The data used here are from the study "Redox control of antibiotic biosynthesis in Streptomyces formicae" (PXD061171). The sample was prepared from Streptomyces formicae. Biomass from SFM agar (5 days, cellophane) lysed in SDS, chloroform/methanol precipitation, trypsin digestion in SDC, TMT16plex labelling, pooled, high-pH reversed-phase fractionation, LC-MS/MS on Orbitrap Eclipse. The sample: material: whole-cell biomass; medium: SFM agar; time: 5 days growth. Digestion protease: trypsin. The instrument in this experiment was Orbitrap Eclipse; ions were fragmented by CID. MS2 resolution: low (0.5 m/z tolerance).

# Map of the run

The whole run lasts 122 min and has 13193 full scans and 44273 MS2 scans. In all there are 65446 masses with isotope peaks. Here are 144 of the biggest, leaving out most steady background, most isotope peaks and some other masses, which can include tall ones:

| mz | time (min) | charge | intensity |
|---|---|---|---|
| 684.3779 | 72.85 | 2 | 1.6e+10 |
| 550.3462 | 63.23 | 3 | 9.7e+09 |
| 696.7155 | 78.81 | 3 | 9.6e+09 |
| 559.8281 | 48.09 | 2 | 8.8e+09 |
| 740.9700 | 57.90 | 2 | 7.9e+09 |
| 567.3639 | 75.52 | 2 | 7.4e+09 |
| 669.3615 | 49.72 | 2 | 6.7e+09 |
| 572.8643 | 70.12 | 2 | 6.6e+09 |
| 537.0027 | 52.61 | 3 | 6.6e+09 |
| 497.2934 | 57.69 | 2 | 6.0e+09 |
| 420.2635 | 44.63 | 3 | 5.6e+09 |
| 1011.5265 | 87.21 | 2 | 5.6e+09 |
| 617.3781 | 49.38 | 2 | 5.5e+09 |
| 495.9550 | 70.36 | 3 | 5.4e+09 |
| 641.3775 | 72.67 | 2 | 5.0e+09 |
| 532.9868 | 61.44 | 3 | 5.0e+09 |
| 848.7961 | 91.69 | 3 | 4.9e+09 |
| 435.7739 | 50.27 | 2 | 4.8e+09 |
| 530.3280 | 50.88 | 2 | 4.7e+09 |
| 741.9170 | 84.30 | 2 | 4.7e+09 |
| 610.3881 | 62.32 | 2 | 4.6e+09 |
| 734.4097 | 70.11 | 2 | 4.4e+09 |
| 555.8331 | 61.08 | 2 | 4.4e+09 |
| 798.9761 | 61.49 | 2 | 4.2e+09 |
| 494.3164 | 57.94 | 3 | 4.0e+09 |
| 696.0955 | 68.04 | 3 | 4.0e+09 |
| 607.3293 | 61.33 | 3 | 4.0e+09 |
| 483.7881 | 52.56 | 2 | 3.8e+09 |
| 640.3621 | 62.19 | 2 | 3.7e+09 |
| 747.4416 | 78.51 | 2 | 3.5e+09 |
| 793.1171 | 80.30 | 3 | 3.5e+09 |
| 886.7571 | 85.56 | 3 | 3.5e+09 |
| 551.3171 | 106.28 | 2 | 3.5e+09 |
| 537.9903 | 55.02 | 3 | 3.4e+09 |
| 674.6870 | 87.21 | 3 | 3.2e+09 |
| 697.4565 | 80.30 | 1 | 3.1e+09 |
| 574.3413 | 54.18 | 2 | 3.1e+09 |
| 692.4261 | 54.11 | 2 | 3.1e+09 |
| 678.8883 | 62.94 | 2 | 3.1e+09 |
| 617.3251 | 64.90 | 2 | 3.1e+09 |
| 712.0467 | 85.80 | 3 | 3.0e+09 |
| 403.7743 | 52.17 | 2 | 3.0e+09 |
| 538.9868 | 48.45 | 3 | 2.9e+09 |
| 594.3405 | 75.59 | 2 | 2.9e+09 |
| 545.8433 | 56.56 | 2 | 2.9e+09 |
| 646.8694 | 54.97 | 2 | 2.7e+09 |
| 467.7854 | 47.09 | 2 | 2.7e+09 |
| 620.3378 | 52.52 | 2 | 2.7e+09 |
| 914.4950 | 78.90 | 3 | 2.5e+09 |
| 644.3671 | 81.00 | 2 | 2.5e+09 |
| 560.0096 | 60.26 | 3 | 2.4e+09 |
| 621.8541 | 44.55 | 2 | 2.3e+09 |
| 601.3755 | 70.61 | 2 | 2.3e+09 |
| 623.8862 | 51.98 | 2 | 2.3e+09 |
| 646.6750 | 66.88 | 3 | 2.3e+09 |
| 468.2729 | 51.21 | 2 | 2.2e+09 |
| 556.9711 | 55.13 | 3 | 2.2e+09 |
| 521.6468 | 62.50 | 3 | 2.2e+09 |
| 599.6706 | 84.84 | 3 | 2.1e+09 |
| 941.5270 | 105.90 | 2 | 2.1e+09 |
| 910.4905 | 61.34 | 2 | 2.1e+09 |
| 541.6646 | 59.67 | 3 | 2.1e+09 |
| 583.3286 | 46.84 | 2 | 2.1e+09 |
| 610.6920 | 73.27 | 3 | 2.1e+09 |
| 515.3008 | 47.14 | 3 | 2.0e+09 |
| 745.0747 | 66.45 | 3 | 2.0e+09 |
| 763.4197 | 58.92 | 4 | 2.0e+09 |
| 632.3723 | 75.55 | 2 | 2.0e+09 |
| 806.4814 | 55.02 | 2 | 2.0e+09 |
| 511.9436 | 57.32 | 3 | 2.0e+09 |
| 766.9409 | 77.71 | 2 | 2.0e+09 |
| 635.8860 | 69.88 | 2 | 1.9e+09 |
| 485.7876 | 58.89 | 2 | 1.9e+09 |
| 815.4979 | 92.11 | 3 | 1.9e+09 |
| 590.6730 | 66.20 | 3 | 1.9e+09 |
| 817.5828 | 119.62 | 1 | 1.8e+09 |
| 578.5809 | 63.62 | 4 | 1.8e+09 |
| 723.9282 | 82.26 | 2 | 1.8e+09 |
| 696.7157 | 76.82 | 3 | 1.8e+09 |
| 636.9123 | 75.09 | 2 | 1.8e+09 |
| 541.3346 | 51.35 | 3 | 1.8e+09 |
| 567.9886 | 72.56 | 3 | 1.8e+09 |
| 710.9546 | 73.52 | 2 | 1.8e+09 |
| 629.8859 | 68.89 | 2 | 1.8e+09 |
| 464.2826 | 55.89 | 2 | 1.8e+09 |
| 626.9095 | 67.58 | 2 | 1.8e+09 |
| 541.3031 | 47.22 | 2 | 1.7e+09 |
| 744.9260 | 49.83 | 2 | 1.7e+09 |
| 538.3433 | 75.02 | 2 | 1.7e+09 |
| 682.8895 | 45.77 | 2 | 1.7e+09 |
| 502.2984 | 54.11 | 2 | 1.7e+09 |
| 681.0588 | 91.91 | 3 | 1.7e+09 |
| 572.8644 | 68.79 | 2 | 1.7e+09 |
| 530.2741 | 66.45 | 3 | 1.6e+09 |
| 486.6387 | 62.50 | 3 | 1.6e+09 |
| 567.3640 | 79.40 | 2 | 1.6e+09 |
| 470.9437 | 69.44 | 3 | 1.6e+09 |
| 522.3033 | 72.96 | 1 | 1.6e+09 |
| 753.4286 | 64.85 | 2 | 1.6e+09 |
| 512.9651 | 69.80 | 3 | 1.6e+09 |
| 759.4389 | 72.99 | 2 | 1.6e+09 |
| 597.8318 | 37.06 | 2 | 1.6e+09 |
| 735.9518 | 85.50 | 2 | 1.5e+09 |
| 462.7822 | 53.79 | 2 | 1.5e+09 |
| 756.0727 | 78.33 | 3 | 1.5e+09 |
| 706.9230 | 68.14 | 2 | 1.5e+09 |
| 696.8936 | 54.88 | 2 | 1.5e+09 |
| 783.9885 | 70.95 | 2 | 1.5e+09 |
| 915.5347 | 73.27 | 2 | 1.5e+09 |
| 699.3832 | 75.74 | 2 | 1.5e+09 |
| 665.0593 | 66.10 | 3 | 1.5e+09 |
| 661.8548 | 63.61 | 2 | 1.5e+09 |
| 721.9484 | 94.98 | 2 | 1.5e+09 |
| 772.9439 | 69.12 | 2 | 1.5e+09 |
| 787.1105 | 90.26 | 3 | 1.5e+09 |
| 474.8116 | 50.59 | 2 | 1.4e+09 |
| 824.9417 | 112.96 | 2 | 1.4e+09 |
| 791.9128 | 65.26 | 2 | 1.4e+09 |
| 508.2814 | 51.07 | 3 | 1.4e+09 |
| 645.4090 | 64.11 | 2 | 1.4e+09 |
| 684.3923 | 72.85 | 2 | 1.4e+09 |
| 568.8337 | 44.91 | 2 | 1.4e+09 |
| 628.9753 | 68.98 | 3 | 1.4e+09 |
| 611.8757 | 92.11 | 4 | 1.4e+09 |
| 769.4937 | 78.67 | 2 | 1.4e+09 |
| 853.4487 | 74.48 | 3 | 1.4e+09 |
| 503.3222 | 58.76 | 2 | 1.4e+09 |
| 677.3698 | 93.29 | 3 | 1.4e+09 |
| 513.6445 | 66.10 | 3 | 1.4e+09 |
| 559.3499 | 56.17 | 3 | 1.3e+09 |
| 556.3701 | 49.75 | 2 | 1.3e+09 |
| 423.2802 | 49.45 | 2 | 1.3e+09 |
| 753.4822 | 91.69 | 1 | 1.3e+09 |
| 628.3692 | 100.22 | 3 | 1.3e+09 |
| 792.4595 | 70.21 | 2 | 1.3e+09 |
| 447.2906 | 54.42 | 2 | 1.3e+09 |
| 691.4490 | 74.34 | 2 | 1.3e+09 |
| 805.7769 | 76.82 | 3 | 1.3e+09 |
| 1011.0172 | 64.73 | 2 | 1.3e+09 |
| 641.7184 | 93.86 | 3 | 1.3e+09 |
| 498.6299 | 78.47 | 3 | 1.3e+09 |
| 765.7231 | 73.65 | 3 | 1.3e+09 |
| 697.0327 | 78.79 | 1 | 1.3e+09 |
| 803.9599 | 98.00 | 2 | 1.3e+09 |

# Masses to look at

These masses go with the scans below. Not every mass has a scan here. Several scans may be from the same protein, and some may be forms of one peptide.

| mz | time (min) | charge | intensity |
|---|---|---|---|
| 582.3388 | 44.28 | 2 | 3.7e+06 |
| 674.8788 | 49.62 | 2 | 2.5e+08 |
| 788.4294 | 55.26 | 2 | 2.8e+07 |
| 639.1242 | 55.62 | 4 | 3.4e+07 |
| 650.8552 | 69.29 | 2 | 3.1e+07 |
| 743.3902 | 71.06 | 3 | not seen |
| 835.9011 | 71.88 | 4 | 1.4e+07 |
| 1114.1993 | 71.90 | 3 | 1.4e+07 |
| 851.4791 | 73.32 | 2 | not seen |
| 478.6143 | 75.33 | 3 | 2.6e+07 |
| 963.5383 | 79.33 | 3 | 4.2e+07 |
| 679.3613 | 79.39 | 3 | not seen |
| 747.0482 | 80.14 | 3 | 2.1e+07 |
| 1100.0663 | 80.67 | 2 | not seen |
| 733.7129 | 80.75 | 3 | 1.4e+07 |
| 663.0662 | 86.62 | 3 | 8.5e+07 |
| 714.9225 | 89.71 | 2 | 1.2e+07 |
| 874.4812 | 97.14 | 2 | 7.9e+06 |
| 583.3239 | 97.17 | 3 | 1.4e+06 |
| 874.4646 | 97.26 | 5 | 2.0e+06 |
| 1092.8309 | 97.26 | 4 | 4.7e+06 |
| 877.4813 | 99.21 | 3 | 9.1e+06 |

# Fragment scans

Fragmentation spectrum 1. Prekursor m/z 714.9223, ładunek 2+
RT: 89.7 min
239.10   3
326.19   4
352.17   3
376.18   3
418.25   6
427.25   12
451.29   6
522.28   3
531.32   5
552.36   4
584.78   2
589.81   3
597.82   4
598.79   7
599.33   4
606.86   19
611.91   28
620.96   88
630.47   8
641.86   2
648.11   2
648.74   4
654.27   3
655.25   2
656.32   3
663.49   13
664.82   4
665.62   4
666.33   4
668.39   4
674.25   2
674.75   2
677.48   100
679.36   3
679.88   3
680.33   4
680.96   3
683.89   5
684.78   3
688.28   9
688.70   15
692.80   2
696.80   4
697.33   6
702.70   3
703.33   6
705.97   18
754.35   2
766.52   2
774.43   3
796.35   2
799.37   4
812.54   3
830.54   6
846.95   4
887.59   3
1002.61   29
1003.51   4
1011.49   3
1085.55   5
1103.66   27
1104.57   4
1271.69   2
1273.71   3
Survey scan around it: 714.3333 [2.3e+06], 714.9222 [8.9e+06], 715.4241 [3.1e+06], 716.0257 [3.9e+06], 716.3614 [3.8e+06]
Call: (tmtpro)-LLVSLGDTHLG [very high, 99%]
Identified fragments: 677.48 b10^2+ | 620.96 b9^2+ | 1002.61 b7 | 611.91 b9-H2O^2+ | 1103.66 b8 | 705.97 precursor-H2O^2+ | 427.25 y4 | 630.47 b3 | 418.25 b1 | 830.54 b5 | 1085.55 b8-H2O | 531.32 b2 | 599.33 y6 | 799.37 y8 | 1104.57 b8 iso1 | 1003.51 b7 iso1 | 326.19 y3 | 1011.49 y10 | 812.54 b5-H2O | 887.59 b6

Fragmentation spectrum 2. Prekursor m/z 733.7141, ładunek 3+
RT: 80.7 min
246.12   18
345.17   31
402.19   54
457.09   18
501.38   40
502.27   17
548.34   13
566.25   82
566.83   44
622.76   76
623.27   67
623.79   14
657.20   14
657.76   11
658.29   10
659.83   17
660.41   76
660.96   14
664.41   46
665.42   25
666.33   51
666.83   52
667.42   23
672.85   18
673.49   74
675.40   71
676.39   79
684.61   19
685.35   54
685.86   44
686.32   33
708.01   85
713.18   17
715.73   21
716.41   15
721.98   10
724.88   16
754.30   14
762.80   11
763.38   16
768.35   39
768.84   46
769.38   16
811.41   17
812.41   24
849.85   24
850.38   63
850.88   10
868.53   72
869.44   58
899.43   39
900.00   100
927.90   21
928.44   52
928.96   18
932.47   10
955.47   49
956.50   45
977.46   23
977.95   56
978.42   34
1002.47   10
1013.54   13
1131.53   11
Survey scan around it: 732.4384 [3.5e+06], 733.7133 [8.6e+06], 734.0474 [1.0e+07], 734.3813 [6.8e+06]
Call: (tmtpro)-DSPAPTEELSGFYVGVAR [very high, 99%]
Identified fragments: 622.76 b9^2+ | 868.53 y8 | 675.40 b4 | 977.95 b16^2+ | 402.19 y4 | 666.83 b10^2+ | 928.44 b15^2+ | 955.47 y9 | 664.41 y6 | 768.84 b12^2+ | 685.86 b11-H2O^2+ | 501.38 y5 | 899.43 b14^2+ | 345.17 y3 | 665.42 y6 iso1 | 849.85 b13^2+ | 246.12 y2 | 502.27 y5 iso1 | 811.41 y7 | 763.38 y14^2+ | 1131.53 b8 | 1002.47 b7

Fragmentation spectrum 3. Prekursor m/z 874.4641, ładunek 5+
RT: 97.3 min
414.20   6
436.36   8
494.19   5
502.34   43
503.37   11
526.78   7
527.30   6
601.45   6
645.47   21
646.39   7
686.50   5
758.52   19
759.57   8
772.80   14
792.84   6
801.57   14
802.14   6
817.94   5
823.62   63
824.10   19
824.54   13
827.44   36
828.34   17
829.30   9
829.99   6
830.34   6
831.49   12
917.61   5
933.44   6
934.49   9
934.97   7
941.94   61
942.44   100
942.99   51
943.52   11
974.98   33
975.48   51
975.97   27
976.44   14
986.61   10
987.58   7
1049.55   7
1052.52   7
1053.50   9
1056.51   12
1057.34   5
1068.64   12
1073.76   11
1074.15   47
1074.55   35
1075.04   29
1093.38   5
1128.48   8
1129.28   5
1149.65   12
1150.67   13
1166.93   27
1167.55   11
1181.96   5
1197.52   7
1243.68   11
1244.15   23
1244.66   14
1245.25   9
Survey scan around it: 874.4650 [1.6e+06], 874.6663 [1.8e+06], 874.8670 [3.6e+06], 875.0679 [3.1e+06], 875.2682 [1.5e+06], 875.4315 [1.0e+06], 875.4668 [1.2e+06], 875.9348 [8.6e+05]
Call: (tmtpro)-GALVLLDYPDEEFTVSK(tmtpro)PAGSSLFGNPQPSASNVPR [high, 90%]
Identified fragments: 942.44 y19^2+ | 1074.15 y28^3+ | 827.44 y8 | 645.47 b4 | 758.52 b5 | 828.34 y8 iso1 | 772.80 y20^3+ | 1243.68 b17^2+ | 986.61 b7 | 1128.48 y29^3+ | 759.57 b5 iso1 | 987.58 b7 iso1 | 526.78 y10^2+ | 1052.52 y10 | 646.39 b4 iso1 | 414.20 y8^2+

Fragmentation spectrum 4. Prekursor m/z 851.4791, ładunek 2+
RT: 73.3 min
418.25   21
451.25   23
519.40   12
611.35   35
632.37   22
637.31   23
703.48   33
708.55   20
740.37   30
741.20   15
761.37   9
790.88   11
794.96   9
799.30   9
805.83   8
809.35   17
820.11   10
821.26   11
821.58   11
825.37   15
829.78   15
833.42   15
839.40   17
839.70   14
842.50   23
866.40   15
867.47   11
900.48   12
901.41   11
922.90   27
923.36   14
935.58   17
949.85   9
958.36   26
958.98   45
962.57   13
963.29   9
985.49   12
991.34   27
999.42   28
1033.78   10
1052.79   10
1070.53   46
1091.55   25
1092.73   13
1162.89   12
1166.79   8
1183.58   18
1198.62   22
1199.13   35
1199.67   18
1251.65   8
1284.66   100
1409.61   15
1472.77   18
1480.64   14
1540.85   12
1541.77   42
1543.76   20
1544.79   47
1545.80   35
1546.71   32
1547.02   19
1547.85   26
Call: (tmtpro)-ITLAC(cam)VEC(cam)K(tmtpro) [very high, 99%]
Identified fragments: 1284.66 y8 | 1070.53 y6 | 611.35 y2 | 703.48 b4 | 740.37 y3 | 999.42 y5 | 1091.55 b7 | 842.50 precursor-H2O^2+ | 451.25 y1 | 632.37 b3 | 418.25 b1 | 1183.58 y7 | 839.40 y4 | 741.20 y3 iso1 | 962.57 b6 | 1092.73 b7 iso1 | 519.40 b2 | 1251.65 b8

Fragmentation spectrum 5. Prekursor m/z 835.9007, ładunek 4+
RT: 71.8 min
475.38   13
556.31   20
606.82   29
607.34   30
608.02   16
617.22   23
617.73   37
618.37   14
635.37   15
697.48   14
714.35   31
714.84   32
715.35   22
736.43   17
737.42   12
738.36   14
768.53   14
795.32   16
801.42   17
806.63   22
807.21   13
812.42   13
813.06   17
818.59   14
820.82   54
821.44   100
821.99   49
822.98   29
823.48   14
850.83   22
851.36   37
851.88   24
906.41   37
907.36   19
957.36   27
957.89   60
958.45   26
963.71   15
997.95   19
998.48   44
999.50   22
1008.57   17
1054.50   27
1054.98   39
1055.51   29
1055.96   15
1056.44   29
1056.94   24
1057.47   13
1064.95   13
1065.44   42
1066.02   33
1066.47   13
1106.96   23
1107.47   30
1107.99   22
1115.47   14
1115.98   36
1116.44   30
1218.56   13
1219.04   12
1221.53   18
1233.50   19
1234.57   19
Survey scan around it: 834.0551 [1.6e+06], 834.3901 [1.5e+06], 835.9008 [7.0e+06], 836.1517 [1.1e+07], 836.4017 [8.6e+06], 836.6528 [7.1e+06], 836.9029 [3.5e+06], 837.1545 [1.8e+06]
Call: (tmtpro)-AVC(cam)TFDLTNTGRPGAQNPDDPENLDRY [high, 90%]
Identified fragments: 957.89 y17^2+ | 820.82 b12^2+ | 998.48 b6 | 1065.44 y19^2+ | 1054.98 b17^2+ | 906.41 y7 | 851.36 y15^2+ | 1115.98 y20^2+ | 607.34 a3 | 999.50 b6 iso1 | 907.36 y7 iso1 | 1233.50 y10 | 736.43 b4 | 635.37 b3 | 475.38 b2

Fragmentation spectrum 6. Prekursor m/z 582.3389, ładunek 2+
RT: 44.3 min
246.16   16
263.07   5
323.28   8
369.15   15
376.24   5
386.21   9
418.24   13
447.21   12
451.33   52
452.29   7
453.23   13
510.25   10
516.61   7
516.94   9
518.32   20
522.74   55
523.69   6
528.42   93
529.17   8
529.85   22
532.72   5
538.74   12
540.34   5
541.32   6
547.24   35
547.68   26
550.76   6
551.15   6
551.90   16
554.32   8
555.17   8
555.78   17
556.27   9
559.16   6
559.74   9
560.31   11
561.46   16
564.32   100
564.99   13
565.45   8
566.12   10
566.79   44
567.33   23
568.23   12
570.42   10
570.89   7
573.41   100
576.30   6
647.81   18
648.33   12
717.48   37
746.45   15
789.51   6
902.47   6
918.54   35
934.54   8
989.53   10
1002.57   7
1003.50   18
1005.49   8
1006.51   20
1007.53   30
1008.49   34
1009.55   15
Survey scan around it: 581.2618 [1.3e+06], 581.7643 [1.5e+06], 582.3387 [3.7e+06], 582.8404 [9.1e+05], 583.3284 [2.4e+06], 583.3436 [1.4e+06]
Call: (tmtpro)-AIGEAATAR [low, 55%]; alternatively (tmtpro)-LTAGAAEAR [very low, 20%]
More than one peptide fits the precursor and some of the fragments.
Identified fragments, assuming the first: 573.41 precursor-H2O^2+ | 528.42 b3-H2O | 918.54 b7 | 518.32 a3 | 246.16 y2 | 746.45 b5 | 418.24 y4 | 989.53 b8 | 789.51 a6 | 376.24 b1

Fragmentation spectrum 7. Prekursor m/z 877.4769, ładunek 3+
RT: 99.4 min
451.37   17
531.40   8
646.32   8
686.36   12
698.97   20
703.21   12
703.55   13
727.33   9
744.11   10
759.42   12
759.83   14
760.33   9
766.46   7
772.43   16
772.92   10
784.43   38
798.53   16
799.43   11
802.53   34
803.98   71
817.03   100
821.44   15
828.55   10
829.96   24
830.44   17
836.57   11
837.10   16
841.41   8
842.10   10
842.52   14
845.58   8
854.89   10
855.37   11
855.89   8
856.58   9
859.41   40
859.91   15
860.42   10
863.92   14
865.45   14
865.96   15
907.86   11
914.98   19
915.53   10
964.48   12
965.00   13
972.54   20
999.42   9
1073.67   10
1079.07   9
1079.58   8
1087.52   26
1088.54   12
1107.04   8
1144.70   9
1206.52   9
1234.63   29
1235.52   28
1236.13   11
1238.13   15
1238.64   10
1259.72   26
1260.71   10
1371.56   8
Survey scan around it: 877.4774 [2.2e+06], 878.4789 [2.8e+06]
Call: (tmtpro)-ILLSATGLADHFDAVVGGDEVAR [very high, 99%]
Identified fragments: 784.43 y8-H2O or b5-H2O | 802.53 b5 or y8 | 1234.63 y12 | 1087.52 y11 | 1259.72 b10 | 829.96 b13^2+ | 698.97 b11^2+ | 972.54 y10 | 914.98 y18^2+ or b15^2+ | 451.37 y9^2+ | 772.43 b12^2+ | 865.96 b14^2+ | 703.55 a4 | 1088.54 y11 iso1 | 703.21 y7 | 686.36 y13^2+ or y7-NH3 | 964.48 b16^2+ | 1260.71 b10 iso1 | 744.11 y14^2+ | 1073.67 b8 | 1079.07 b19^2+ | 1144.70 b9 | 1107.04 y22^2+ | 531.40 b2 | 1371.56 y13 | 646.32 y6

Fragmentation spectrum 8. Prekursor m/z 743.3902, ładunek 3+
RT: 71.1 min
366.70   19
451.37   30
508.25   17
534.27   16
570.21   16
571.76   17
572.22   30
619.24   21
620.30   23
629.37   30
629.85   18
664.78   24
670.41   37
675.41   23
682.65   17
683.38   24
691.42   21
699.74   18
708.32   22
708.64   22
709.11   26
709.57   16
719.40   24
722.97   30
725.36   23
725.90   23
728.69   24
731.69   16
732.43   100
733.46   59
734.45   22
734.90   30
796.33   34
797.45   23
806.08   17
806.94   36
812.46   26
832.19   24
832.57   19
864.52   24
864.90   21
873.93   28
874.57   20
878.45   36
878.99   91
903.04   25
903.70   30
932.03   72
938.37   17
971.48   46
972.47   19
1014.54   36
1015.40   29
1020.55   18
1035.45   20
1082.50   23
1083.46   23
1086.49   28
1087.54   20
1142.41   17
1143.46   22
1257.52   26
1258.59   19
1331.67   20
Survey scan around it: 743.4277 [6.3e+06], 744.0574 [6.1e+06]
Call: (tmtpro)-WQIPAAN(deam)GASMGSQHVLR [low, 50%]
Identified fragments: 732.43 b3 | 733.46 b3 iso1 | 971.48 b6 | 1014.54 y9 | 796.33 y7 | 629.37 y12^2+ | 1015.40 y9 iso1 | 1086.49 b7 | 1257.52 y12 | 664.78 y13^2+ | 1143.46 b8 | 691.42 y14-H2O^2+ | 619.24 b2 | 1087.54 b7 iso1 | 1258.59 y12 iso1 | 972.47 b6 iso1 | 571.76 y11^2+ | 1142.41 y11

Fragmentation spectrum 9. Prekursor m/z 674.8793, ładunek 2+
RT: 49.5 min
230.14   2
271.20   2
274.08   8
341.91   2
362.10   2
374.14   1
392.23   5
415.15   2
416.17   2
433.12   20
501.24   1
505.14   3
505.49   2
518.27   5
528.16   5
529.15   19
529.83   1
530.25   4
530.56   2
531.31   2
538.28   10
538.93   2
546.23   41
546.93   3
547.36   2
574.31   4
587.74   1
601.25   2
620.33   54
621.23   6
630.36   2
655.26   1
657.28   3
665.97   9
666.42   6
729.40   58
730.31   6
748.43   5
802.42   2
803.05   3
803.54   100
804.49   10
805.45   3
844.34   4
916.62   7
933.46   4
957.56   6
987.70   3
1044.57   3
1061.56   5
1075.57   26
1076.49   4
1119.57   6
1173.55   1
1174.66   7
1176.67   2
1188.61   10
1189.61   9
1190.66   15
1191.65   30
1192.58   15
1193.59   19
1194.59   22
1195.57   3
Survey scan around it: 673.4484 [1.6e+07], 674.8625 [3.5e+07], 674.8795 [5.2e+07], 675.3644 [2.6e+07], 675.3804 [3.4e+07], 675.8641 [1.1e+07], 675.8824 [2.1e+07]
Call: (tmtpro)-SLDGAGQQLR [very high, 99%]
Identified fragments: 729.40 y7 | 620.33 b3 | 665.97 precursor-H2O^2+ | 1174.66 b9 | 916.62 b7-NH3 | 957.56 y9 | 621.23 b3 iso1 | 392.23 b1 | 748.43 b5 | 1061.56 b8 | 844.34 y8 | 933.46 b7 | 505.14 b2 | 1044.57 b8-NH3 | 601.25 y5

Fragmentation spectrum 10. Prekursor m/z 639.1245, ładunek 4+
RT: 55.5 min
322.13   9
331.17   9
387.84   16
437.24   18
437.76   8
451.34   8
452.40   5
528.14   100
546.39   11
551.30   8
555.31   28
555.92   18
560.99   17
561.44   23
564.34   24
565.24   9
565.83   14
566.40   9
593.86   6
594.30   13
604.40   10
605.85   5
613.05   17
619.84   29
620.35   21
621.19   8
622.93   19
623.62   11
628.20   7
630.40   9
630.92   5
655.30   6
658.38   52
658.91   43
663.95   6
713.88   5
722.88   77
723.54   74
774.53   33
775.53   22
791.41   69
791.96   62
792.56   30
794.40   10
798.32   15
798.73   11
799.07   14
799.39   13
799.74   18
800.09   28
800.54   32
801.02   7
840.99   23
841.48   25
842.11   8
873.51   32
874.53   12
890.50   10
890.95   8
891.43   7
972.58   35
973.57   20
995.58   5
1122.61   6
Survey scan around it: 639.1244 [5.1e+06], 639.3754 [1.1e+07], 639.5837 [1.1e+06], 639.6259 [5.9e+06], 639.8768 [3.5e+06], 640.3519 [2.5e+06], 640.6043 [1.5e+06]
Call: (tmtpro)-TGTPIVVHEANARPGLANK(tmtpro) [very high, 99%]
Identified fragments: 528.14 y12^3+ | 722.88 y11^2+ | 791.41 y12^2+ | 658.38 y10^2+ | 972.58 b7 | 774.53 b5 | 873.51 b6 | 619.84 b9^2+ | 555.31 b8^2+ or y13-H2O^3+ | 841.48 y13^2+ | 564.34 b3 | 775.53 b5 iso1 | 973.57 b7 iso1 | 622.93 y9^2+ | 565.83 y8^2+ | 594.30 y14^3+ | 546.39 b3-H2O or b8-H2O^2+ | 890.50 y14^2+ | 451.34 y1 | 655.30 b10^2+ | 713.88 y11-H2O^2+

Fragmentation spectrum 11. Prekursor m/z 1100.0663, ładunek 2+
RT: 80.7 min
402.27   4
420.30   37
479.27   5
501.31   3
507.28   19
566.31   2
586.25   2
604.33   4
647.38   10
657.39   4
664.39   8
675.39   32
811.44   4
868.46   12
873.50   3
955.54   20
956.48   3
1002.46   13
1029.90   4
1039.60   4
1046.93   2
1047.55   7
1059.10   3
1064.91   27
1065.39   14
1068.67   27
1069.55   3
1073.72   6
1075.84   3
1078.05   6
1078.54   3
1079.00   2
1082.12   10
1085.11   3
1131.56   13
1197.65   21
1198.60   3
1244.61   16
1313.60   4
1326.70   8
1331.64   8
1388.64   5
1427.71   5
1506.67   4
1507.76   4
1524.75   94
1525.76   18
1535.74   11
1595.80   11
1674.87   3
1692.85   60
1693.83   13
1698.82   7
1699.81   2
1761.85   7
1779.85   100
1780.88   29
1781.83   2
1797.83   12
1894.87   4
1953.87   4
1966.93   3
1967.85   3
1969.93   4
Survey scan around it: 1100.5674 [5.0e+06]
Same neutral mass as scan 2, at another charge and at about the same time. Shared peaks include that scan's b7, b8, y4, y5, y6, y7, y8 and y9.
Call: (tmtpro)-DSPAPTEELSGFYVGVAR [very high, 99%]
Identified fragments: 1779.85 y17 | 1524.75 y14 | 1692.85 y16 | 420.30 b1 | 675.39 b4 | 1780.88 y17 iso1 | 1068.67 y10 | 1197.65 y11 | 955.54 y9 | 507.28 b2 | 1525.76 y14 iso1 | 1244.61 b9 | 1131.56 b8 | 1693.83 y16 iso1 | 1002.46 b7 | 1797.83 b14 | 868.46 y8 | 1535.74 b12 | 1595.80 y15 | 647.38 a4 or y6-NH3 | 1326.70 y12 | 1331.64 b10 | 664.39 y6 | 1698.82 b13 | 1761.85 y17-H2O | 1427.71 y13 | 1388.64 b11 | 479.27 a2 | 1953.87 b16 | 1506.67 y14-H2O | 811.44 y7 | 657.39 b4-H2O | 402.27 y4 | 1313.60 b10-H2O | 604.33 b3 | 873.50 b6 | 1069.55 y10 iso1 | 501.31 y5 | 1198.60 y11 iso1 | 1674.87 y16-H2O | 956.48 y9 iso1 | 1699.81 b13 iso1 | 586.25 b3-H2O

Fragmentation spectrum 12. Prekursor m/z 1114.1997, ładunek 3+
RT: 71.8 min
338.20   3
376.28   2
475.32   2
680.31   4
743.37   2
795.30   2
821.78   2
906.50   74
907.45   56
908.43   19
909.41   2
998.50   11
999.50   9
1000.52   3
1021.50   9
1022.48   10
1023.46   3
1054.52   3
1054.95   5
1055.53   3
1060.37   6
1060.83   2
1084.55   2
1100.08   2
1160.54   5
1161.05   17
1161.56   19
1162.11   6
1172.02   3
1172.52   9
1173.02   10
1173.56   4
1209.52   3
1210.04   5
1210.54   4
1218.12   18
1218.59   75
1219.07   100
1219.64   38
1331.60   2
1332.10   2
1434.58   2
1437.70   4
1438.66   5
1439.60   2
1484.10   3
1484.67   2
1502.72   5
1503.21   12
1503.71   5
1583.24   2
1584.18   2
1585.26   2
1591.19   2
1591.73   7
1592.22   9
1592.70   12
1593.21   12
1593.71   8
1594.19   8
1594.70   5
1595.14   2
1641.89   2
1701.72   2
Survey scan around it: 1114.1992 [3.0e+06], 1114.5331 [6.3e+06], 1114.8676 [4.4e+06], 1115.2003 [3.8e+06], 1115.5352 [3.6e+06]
The same neutral mass as scan 5, at another charge and at about the same time. Shared peaks include that scan's b2, b6, b17^2+ and y7.
Call: (tmtpro)-AVC(cam)TFDLTNTGRPGAQNPDDPENLDRY [high, 90%]
Identified fragments: 906.50 y7 | 1218.12 b20^2+ | 1161.05 b19^2+ | 998.50 b6 | 1021.50 y8 | 1172.52 y21^2+ | 1054.95 b17^2+ | 680.31 y5 | 338.20 y2 | 475.32 b2 | 376.28 b1

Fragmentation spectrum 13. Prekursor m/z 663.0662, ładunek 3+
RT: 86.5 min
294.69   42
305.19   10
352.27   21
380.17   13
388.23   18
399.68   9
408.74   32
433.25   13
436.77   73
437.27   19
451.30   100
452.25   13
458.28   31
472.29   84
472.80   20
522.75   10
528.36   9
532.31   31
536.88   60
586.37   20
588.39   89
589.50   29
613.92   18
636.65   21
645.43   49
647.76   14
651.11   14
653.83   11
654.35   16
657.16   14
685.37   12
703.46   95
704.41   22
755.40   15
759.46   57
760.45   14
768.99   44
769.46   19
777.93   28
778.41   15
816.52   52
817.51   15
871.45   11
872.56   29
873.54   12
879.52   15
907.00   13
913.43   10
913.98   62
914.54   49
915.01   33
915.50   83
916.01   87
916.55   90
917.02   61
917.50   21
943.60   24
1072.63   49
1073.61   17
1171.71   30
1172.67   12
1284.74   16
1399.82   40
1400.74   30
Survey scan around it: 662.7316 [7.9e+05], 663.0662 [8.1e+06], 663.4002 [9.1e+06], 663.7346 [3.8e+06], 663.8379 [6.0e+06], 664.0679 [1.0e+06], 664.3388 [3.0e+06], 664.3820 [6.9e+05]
Call: (tmtpro)-QVLNLAEVIDHK(tmtpro) [very high, 99%]
Identified fragments: 451.30 y1 | 703.46 y3 | 588.39 y2 | 472.29 b6^2+ | 915.50 y5 | 536.88 b7^2+ | 759.46 b4 | 816.52 y4 | 645.43 b3 | 1072.63 b7 | 768.99 b11^2+ | 294.69 y2^2+ | 1399.82 b10 | 408.74 y4^2+ | 458.28 y5^2+ | 532.31 b2 | 1171.71 b8 | 1400.74 b10 iso1 | 872.56 b5 | 589.50 y2 iso1 | 777.93 y11^2+ | 943.60 b6 | 704.41 y3 iso1 | 352.27 y3^2+ | 586.37 b8^2+ | 1073.61 b7 iso1 | 1284.74 b9 | 817.51 y4 iso1 | 657.16 precursor-H2O^3+ | 760.45 b4 iso1 | 433.25 b1 | 452.25 y1 iso1 | 873.54 b5 iso1 | 685.37 y3-H2O | 1172.67 b8 iso1 | 522.75 y6^2+

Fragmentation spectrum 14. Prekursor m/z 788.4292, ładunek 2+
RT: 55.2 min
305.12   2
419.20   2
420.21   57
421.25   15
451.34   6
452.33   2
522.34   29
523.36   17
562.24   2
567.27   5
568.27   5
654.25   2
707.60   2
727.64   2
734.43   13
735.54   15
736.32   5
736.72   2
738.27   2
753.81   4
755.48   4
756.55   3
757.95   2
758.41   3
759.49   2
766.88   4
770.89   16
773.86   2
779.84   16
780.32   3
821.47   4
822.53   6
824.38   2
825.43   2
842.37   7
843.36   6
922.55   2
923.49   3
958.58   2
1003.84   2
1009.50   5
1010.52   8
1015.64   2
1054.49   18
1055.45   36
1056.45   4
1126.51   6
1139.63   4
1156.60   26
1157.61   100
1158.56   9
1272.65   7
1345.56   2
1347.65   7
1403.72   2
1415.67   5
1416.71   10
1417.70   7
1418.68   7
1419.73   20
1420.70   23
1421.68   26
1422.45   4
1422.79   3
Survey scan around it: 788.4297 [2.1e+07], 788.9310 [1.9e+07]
Call: unidentified

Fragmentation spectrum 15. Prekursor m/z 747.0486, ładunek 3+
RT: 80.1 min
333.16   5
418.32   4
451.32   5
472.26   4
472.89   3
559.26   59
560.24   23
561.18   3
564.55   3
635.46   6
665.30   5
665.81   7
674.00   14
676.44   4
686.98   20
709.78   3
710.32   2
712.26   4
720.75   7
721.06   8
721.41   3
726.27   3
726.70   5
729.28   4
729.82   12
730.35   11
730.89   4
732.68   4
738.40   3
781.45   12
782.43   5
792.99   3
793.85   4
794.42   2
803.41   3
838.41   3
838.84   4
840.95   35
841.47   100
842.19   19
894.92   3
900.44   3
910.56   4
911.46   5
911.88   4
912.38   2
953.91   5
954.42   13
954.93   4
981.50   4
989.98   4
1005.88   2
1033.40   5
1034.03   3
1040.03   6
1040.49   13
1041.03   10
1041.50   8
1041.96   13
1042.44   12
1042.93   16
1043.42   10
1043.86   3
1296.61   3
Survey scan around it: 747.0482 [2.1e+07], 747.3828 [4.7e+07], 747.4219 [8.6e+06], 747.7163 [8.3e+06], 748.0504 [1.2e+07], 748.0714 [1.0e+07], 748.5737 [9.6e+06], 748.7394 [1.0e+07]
Call: (tmtpro)-ITFDEAWELRDPEASR [very high, 99%]
Identified fragments: 559.26 y5 | 840.95 b11^2+ | 560.24 y5 iso1 | 674.00 y6 | 954.42 b13^2+ | 781.45 b4 | 729.82 y12^2+ | 333.16 y3 | 911.46 y15^2+ | 665.30 y11^2+ | 782.43 b4 iso1 | 472.26 y8^2+ | 910.56 b5 | 981.50 b6 | 418.32 b1 | 1296.61 b8

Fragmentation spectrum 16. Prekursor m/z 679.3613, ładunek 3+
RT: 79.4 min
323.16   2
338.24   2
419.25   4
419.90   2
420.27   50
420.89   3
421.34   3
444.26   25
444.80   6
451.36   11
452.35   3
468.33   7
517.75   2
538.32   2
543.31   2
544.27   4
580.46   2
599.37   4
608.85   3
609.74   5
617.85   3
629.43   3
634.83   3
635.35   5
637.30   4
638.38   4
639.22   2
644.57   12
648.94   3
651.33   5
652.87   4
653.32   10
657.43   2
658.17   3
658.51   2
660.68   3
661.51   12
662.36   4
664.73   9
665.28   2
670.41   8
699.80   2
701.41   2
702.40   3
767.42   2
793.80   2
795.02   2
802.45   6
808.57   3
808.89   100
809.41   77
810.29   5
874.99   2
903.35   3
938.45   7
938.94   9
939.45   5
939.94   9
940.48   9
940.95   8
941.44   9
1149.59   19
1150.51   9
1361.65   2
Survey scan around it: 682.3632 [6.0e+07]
Call: (tmtpro)-DVRPDFVTPAWC(cam)LR [high, 90%]
Identified fragments: 808.89 y13^2+ | 420.27 b1 | 444.26 b5^2+ | 1149.59 y9 | 1150.51 y9 iso1 | 802.45 y6 | 903.35 y7 | 617.85 b8^2+ | 874.99 b12^2+ | 795.02 b11^2+ | 338.24 b3^2+ | 1361.65 y11

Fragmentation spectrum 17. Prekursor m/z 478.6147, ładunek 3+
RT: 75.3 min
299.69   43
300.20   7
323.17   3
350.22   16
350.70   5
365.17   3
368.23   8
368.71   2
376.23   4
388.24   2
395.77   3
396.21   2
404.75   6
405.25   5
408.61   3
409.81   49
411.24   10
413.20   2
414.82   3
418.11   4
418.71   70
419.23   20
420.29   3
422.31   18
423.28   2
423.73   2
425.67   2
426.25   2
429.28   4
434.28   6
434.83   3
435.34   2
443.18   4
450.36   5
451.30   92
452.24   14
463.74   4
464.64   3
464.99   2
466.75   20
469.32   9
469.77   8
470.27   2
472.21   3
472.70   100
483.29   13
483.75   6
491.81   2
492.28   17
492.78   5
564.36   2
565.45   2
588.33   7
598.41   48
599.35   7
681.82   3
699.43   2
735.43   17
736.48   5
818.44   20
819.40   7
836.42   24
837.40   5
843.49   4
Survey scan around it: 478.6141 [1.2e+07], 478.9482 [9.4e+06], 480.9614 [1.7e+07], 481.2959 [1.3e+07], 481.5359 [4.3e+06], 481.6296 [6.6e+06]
Call: (tmtpro)-APDFTFK(tmtpro) [very high, 98%]
Identified fragments: 472.70 precursor-H2O^3+ | 451.30 y1 | 418.71 b5^2+ | 409.81 b5-H2O^2+ | 598.41 y2 | 299.69 y2^2+ | 836.42 b5 | 818.44 b5-H2O | 492.28 b6^2+ | 735.43 b4 | 350.22 y3^2+ | 452.24 y1 iso1 | 483.29 b6-H2O^2+ | 368.23 b4^2+ | 588.33 b3 | 599.35 y2 iso1 | 819.40 b5-H2O iso1 | 434.28 y1-NH3 | 837.40 b5 iso1 | 736.48 b4 iso1 | 376.23 b1 | 423.73 y4^2+ | 699.43 y3

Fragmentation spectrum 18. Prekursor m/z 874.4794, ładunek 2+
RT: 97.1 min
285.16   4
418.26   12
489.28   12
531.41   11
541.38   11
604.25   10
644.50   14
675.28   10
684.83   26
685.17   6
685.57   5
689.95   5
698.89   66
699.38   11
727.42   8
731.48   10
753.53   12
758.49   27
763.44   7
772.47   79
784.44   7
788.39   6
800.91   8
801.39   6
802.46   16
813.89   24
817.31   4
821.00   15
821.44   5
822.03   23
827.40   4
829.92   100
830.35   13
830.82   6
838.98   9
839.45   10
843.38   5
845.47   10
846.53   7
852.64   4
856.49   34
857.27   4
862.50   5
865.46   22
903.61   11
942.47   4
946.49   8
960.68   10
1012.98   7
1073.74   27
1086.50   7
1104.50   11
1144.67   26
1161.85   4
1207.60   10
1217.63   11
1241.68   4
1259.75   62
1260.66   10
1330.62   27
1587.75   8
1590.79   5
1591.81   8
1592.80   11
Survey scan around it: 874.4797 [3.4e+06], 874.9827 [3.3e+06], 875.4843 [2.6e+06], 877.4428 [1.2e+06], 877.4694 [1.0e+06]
Against scan 7, the neutral mass is about 882.46 Da lighter. Shared peaks include that scan's b2, b8, b9, b10, b11^2+, b12^2+ and b13^2+. Shifted by that mass: that scan's y13 to 489.28 (y4 here).
Call: (tmtpro)-ILLSATGLADHFDA [very high, 99%]
Identified fragments: 829.92 b13^2+ | 772.47 b12^2+ | 698.89 b11^2+ | 1259.75 b10 | 1073.74 b8 | 1330.62 y13 | 1144.67 b9 | 865.46 precursor-H2O^2+ | 802.46 b5 | 644.50 b3 | 418.26 b1 | 489.28 y4 | 1217.63 y12 | 1104.50 y11 | 903.61 b6 | 531.41 b2 | 731.48 b4 | 675.28 y6 | 604.25 y5 | 845.47 y8 | 960.68 b7 | 1260.66 b10 iso1 | 946.49 y9 | 846.53 y8 iso1 | 1086.50 y11-H2O | 784.44 b5-H2O | 788.39 y7 | 1241.68 b10-H2O | 827.40 y8-H2O | 942.47 b7-H2O

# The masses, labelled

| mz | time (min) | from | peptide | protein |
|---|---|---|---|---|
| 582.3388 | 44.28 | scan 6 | (tmtpro)-AIGEAATAR (uncertain) | FtsK/SpoIIIE family protein, putative EssC component of Type VII secretion system (A0A291QD03), if the peptide is right |
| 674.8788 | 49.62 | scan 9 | (tmtpro)-SLDGAGQQLR | Peptidase M6-like domain-containing protein (A0A291QND1) |
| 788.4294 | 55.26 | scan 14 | unknown | - |
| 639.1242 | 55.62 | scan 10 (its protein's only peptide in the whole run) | (tmtpro)-TGTPIVVHEANARPGLANK(tmtpro) | murG (rests on one peptide) |
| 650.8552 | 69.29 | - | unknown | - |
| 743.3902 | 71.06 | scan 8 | (tmtpro)-WQIPAAN(deam)GASMGSQHVLR (only a guess) | Peptidase M6-like domain-containing protein (A0A291QND1), if the peptide is right |
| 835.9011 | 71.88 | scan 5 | (tmtpro)-AVC(cam)TFDLTNTGRPGAQNPDDPENLDRY | Peptidase M6-like domain-containing protein (A0A291QND1) |
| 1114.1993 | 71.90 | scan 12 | (tmtpro)-AVC(cam)TFDLTNTGRPGAQNPDDPENLDRY | Peptidase M6-like domain-containing protein (A0A291QND1) |
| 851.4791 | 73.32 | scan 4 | (tmtpro)-ITLAC(cam)VEC(cam)K(tmtpro) | rpmG |
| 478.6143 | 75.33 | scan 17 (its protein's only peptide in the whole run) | (tmtpro)-APDFTFK(tmtpro) | non-specific serine/threonine protein kinase (A0A291QCC8) (rests on one peptide) |
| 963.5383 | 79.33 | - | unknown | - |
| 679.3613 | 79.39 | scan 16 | (tmtpro)-DVRPDFVTPAWC(cam)LR | FtsK/SpoIIIE family protein, putative EssC component of Type VII secretion system (A0A291QD03) |
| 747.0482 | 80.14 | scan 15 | (tmtpro)-ITFDEAWELRDPEASR | FtsK/SpoIIIE family protein, putative EssC component of Type VII secretion system (A0A291QD03) |
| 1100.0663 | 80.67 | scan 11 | (tmtpro)-DSPAPTEELSGFYVGVAR | SAM-dependent methyltransferase (A0A291Q2J1) |
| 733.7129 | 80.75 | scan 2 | (tmtpro)-DSPAPTEELSGFYVGVAR | SAM-dependent methyltransferase (A0A291Q2J1) |
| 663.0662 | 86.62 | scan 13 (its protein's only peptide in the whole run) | (tmtpro)-QVLNLAEVIDHK(tmtpro) | Oxidoreductase, Gfo/Idh/MocA family (A0A291Q3J5) (rests on one peptide) |
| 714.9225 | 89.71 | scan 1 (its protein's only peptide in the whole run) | (tmtpro)-LLVSLGDTHLG | Transcriptional regulator, MarR family (A0A291Q9M6) (rests on one peptide) |
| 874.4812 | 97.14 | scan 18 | (tmtpro)-ILLSATGLADHFDA | Phosphoglycolate phosphatase (A0A291Q2L4) |
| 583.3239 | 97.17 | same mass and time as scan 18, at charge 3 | (tmtpro)-ILLSATGLADHFDA | Phosphoglycolate phosphatase (A0A291Q2L4) |
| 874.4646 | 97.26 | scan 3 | (tmtpro)-GALVLLDYPDEEFTVSK(tmtpro)PAGSSLFGNPQPSASNVPR | Peptidase M6-like domain-containing protein (A0A291QND1) |
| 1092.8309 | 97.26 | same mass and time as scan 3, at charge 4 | (tmtpro)-GALVLLDYPDEEFTVSK(tmtpro)PAGSSLFGNPQPSASNVPR | Peptidase M6-like domain-containing protein (A0A291QND1) |
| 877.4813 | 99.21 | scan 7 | (tmtpro)-ILLSATGLADHFDAVVGGDEVAR | Phosphoglycolate phosphatase (A0A291Q2L4) |

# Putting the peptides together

- Scans 3, 5, 9 and 12: 3 peptides of Peptidase M6-like domain-containing protein (KY5_8028c, A0A291QND1). These scans cover residues 101-136, 566-575 and 592-618 of its 692 residues. Scan 8 may belong here too.
- Scans 7 and 18: 2 peptides of Phosphoglycolate phosphatase (KY5_0709, A0A291Q2L4). These scans cover residues 121-143 of its 223 residues.
- Scans 15 and 16: 2 peptides of FtsK/SpoIIIE family protein, putative EssC component of Type VII secretion system (KY5_4642c, A0A291QD03). These scans cover residues 676-689 and 1352-1367 of its 1578 residues. Scan 6 may belong here too.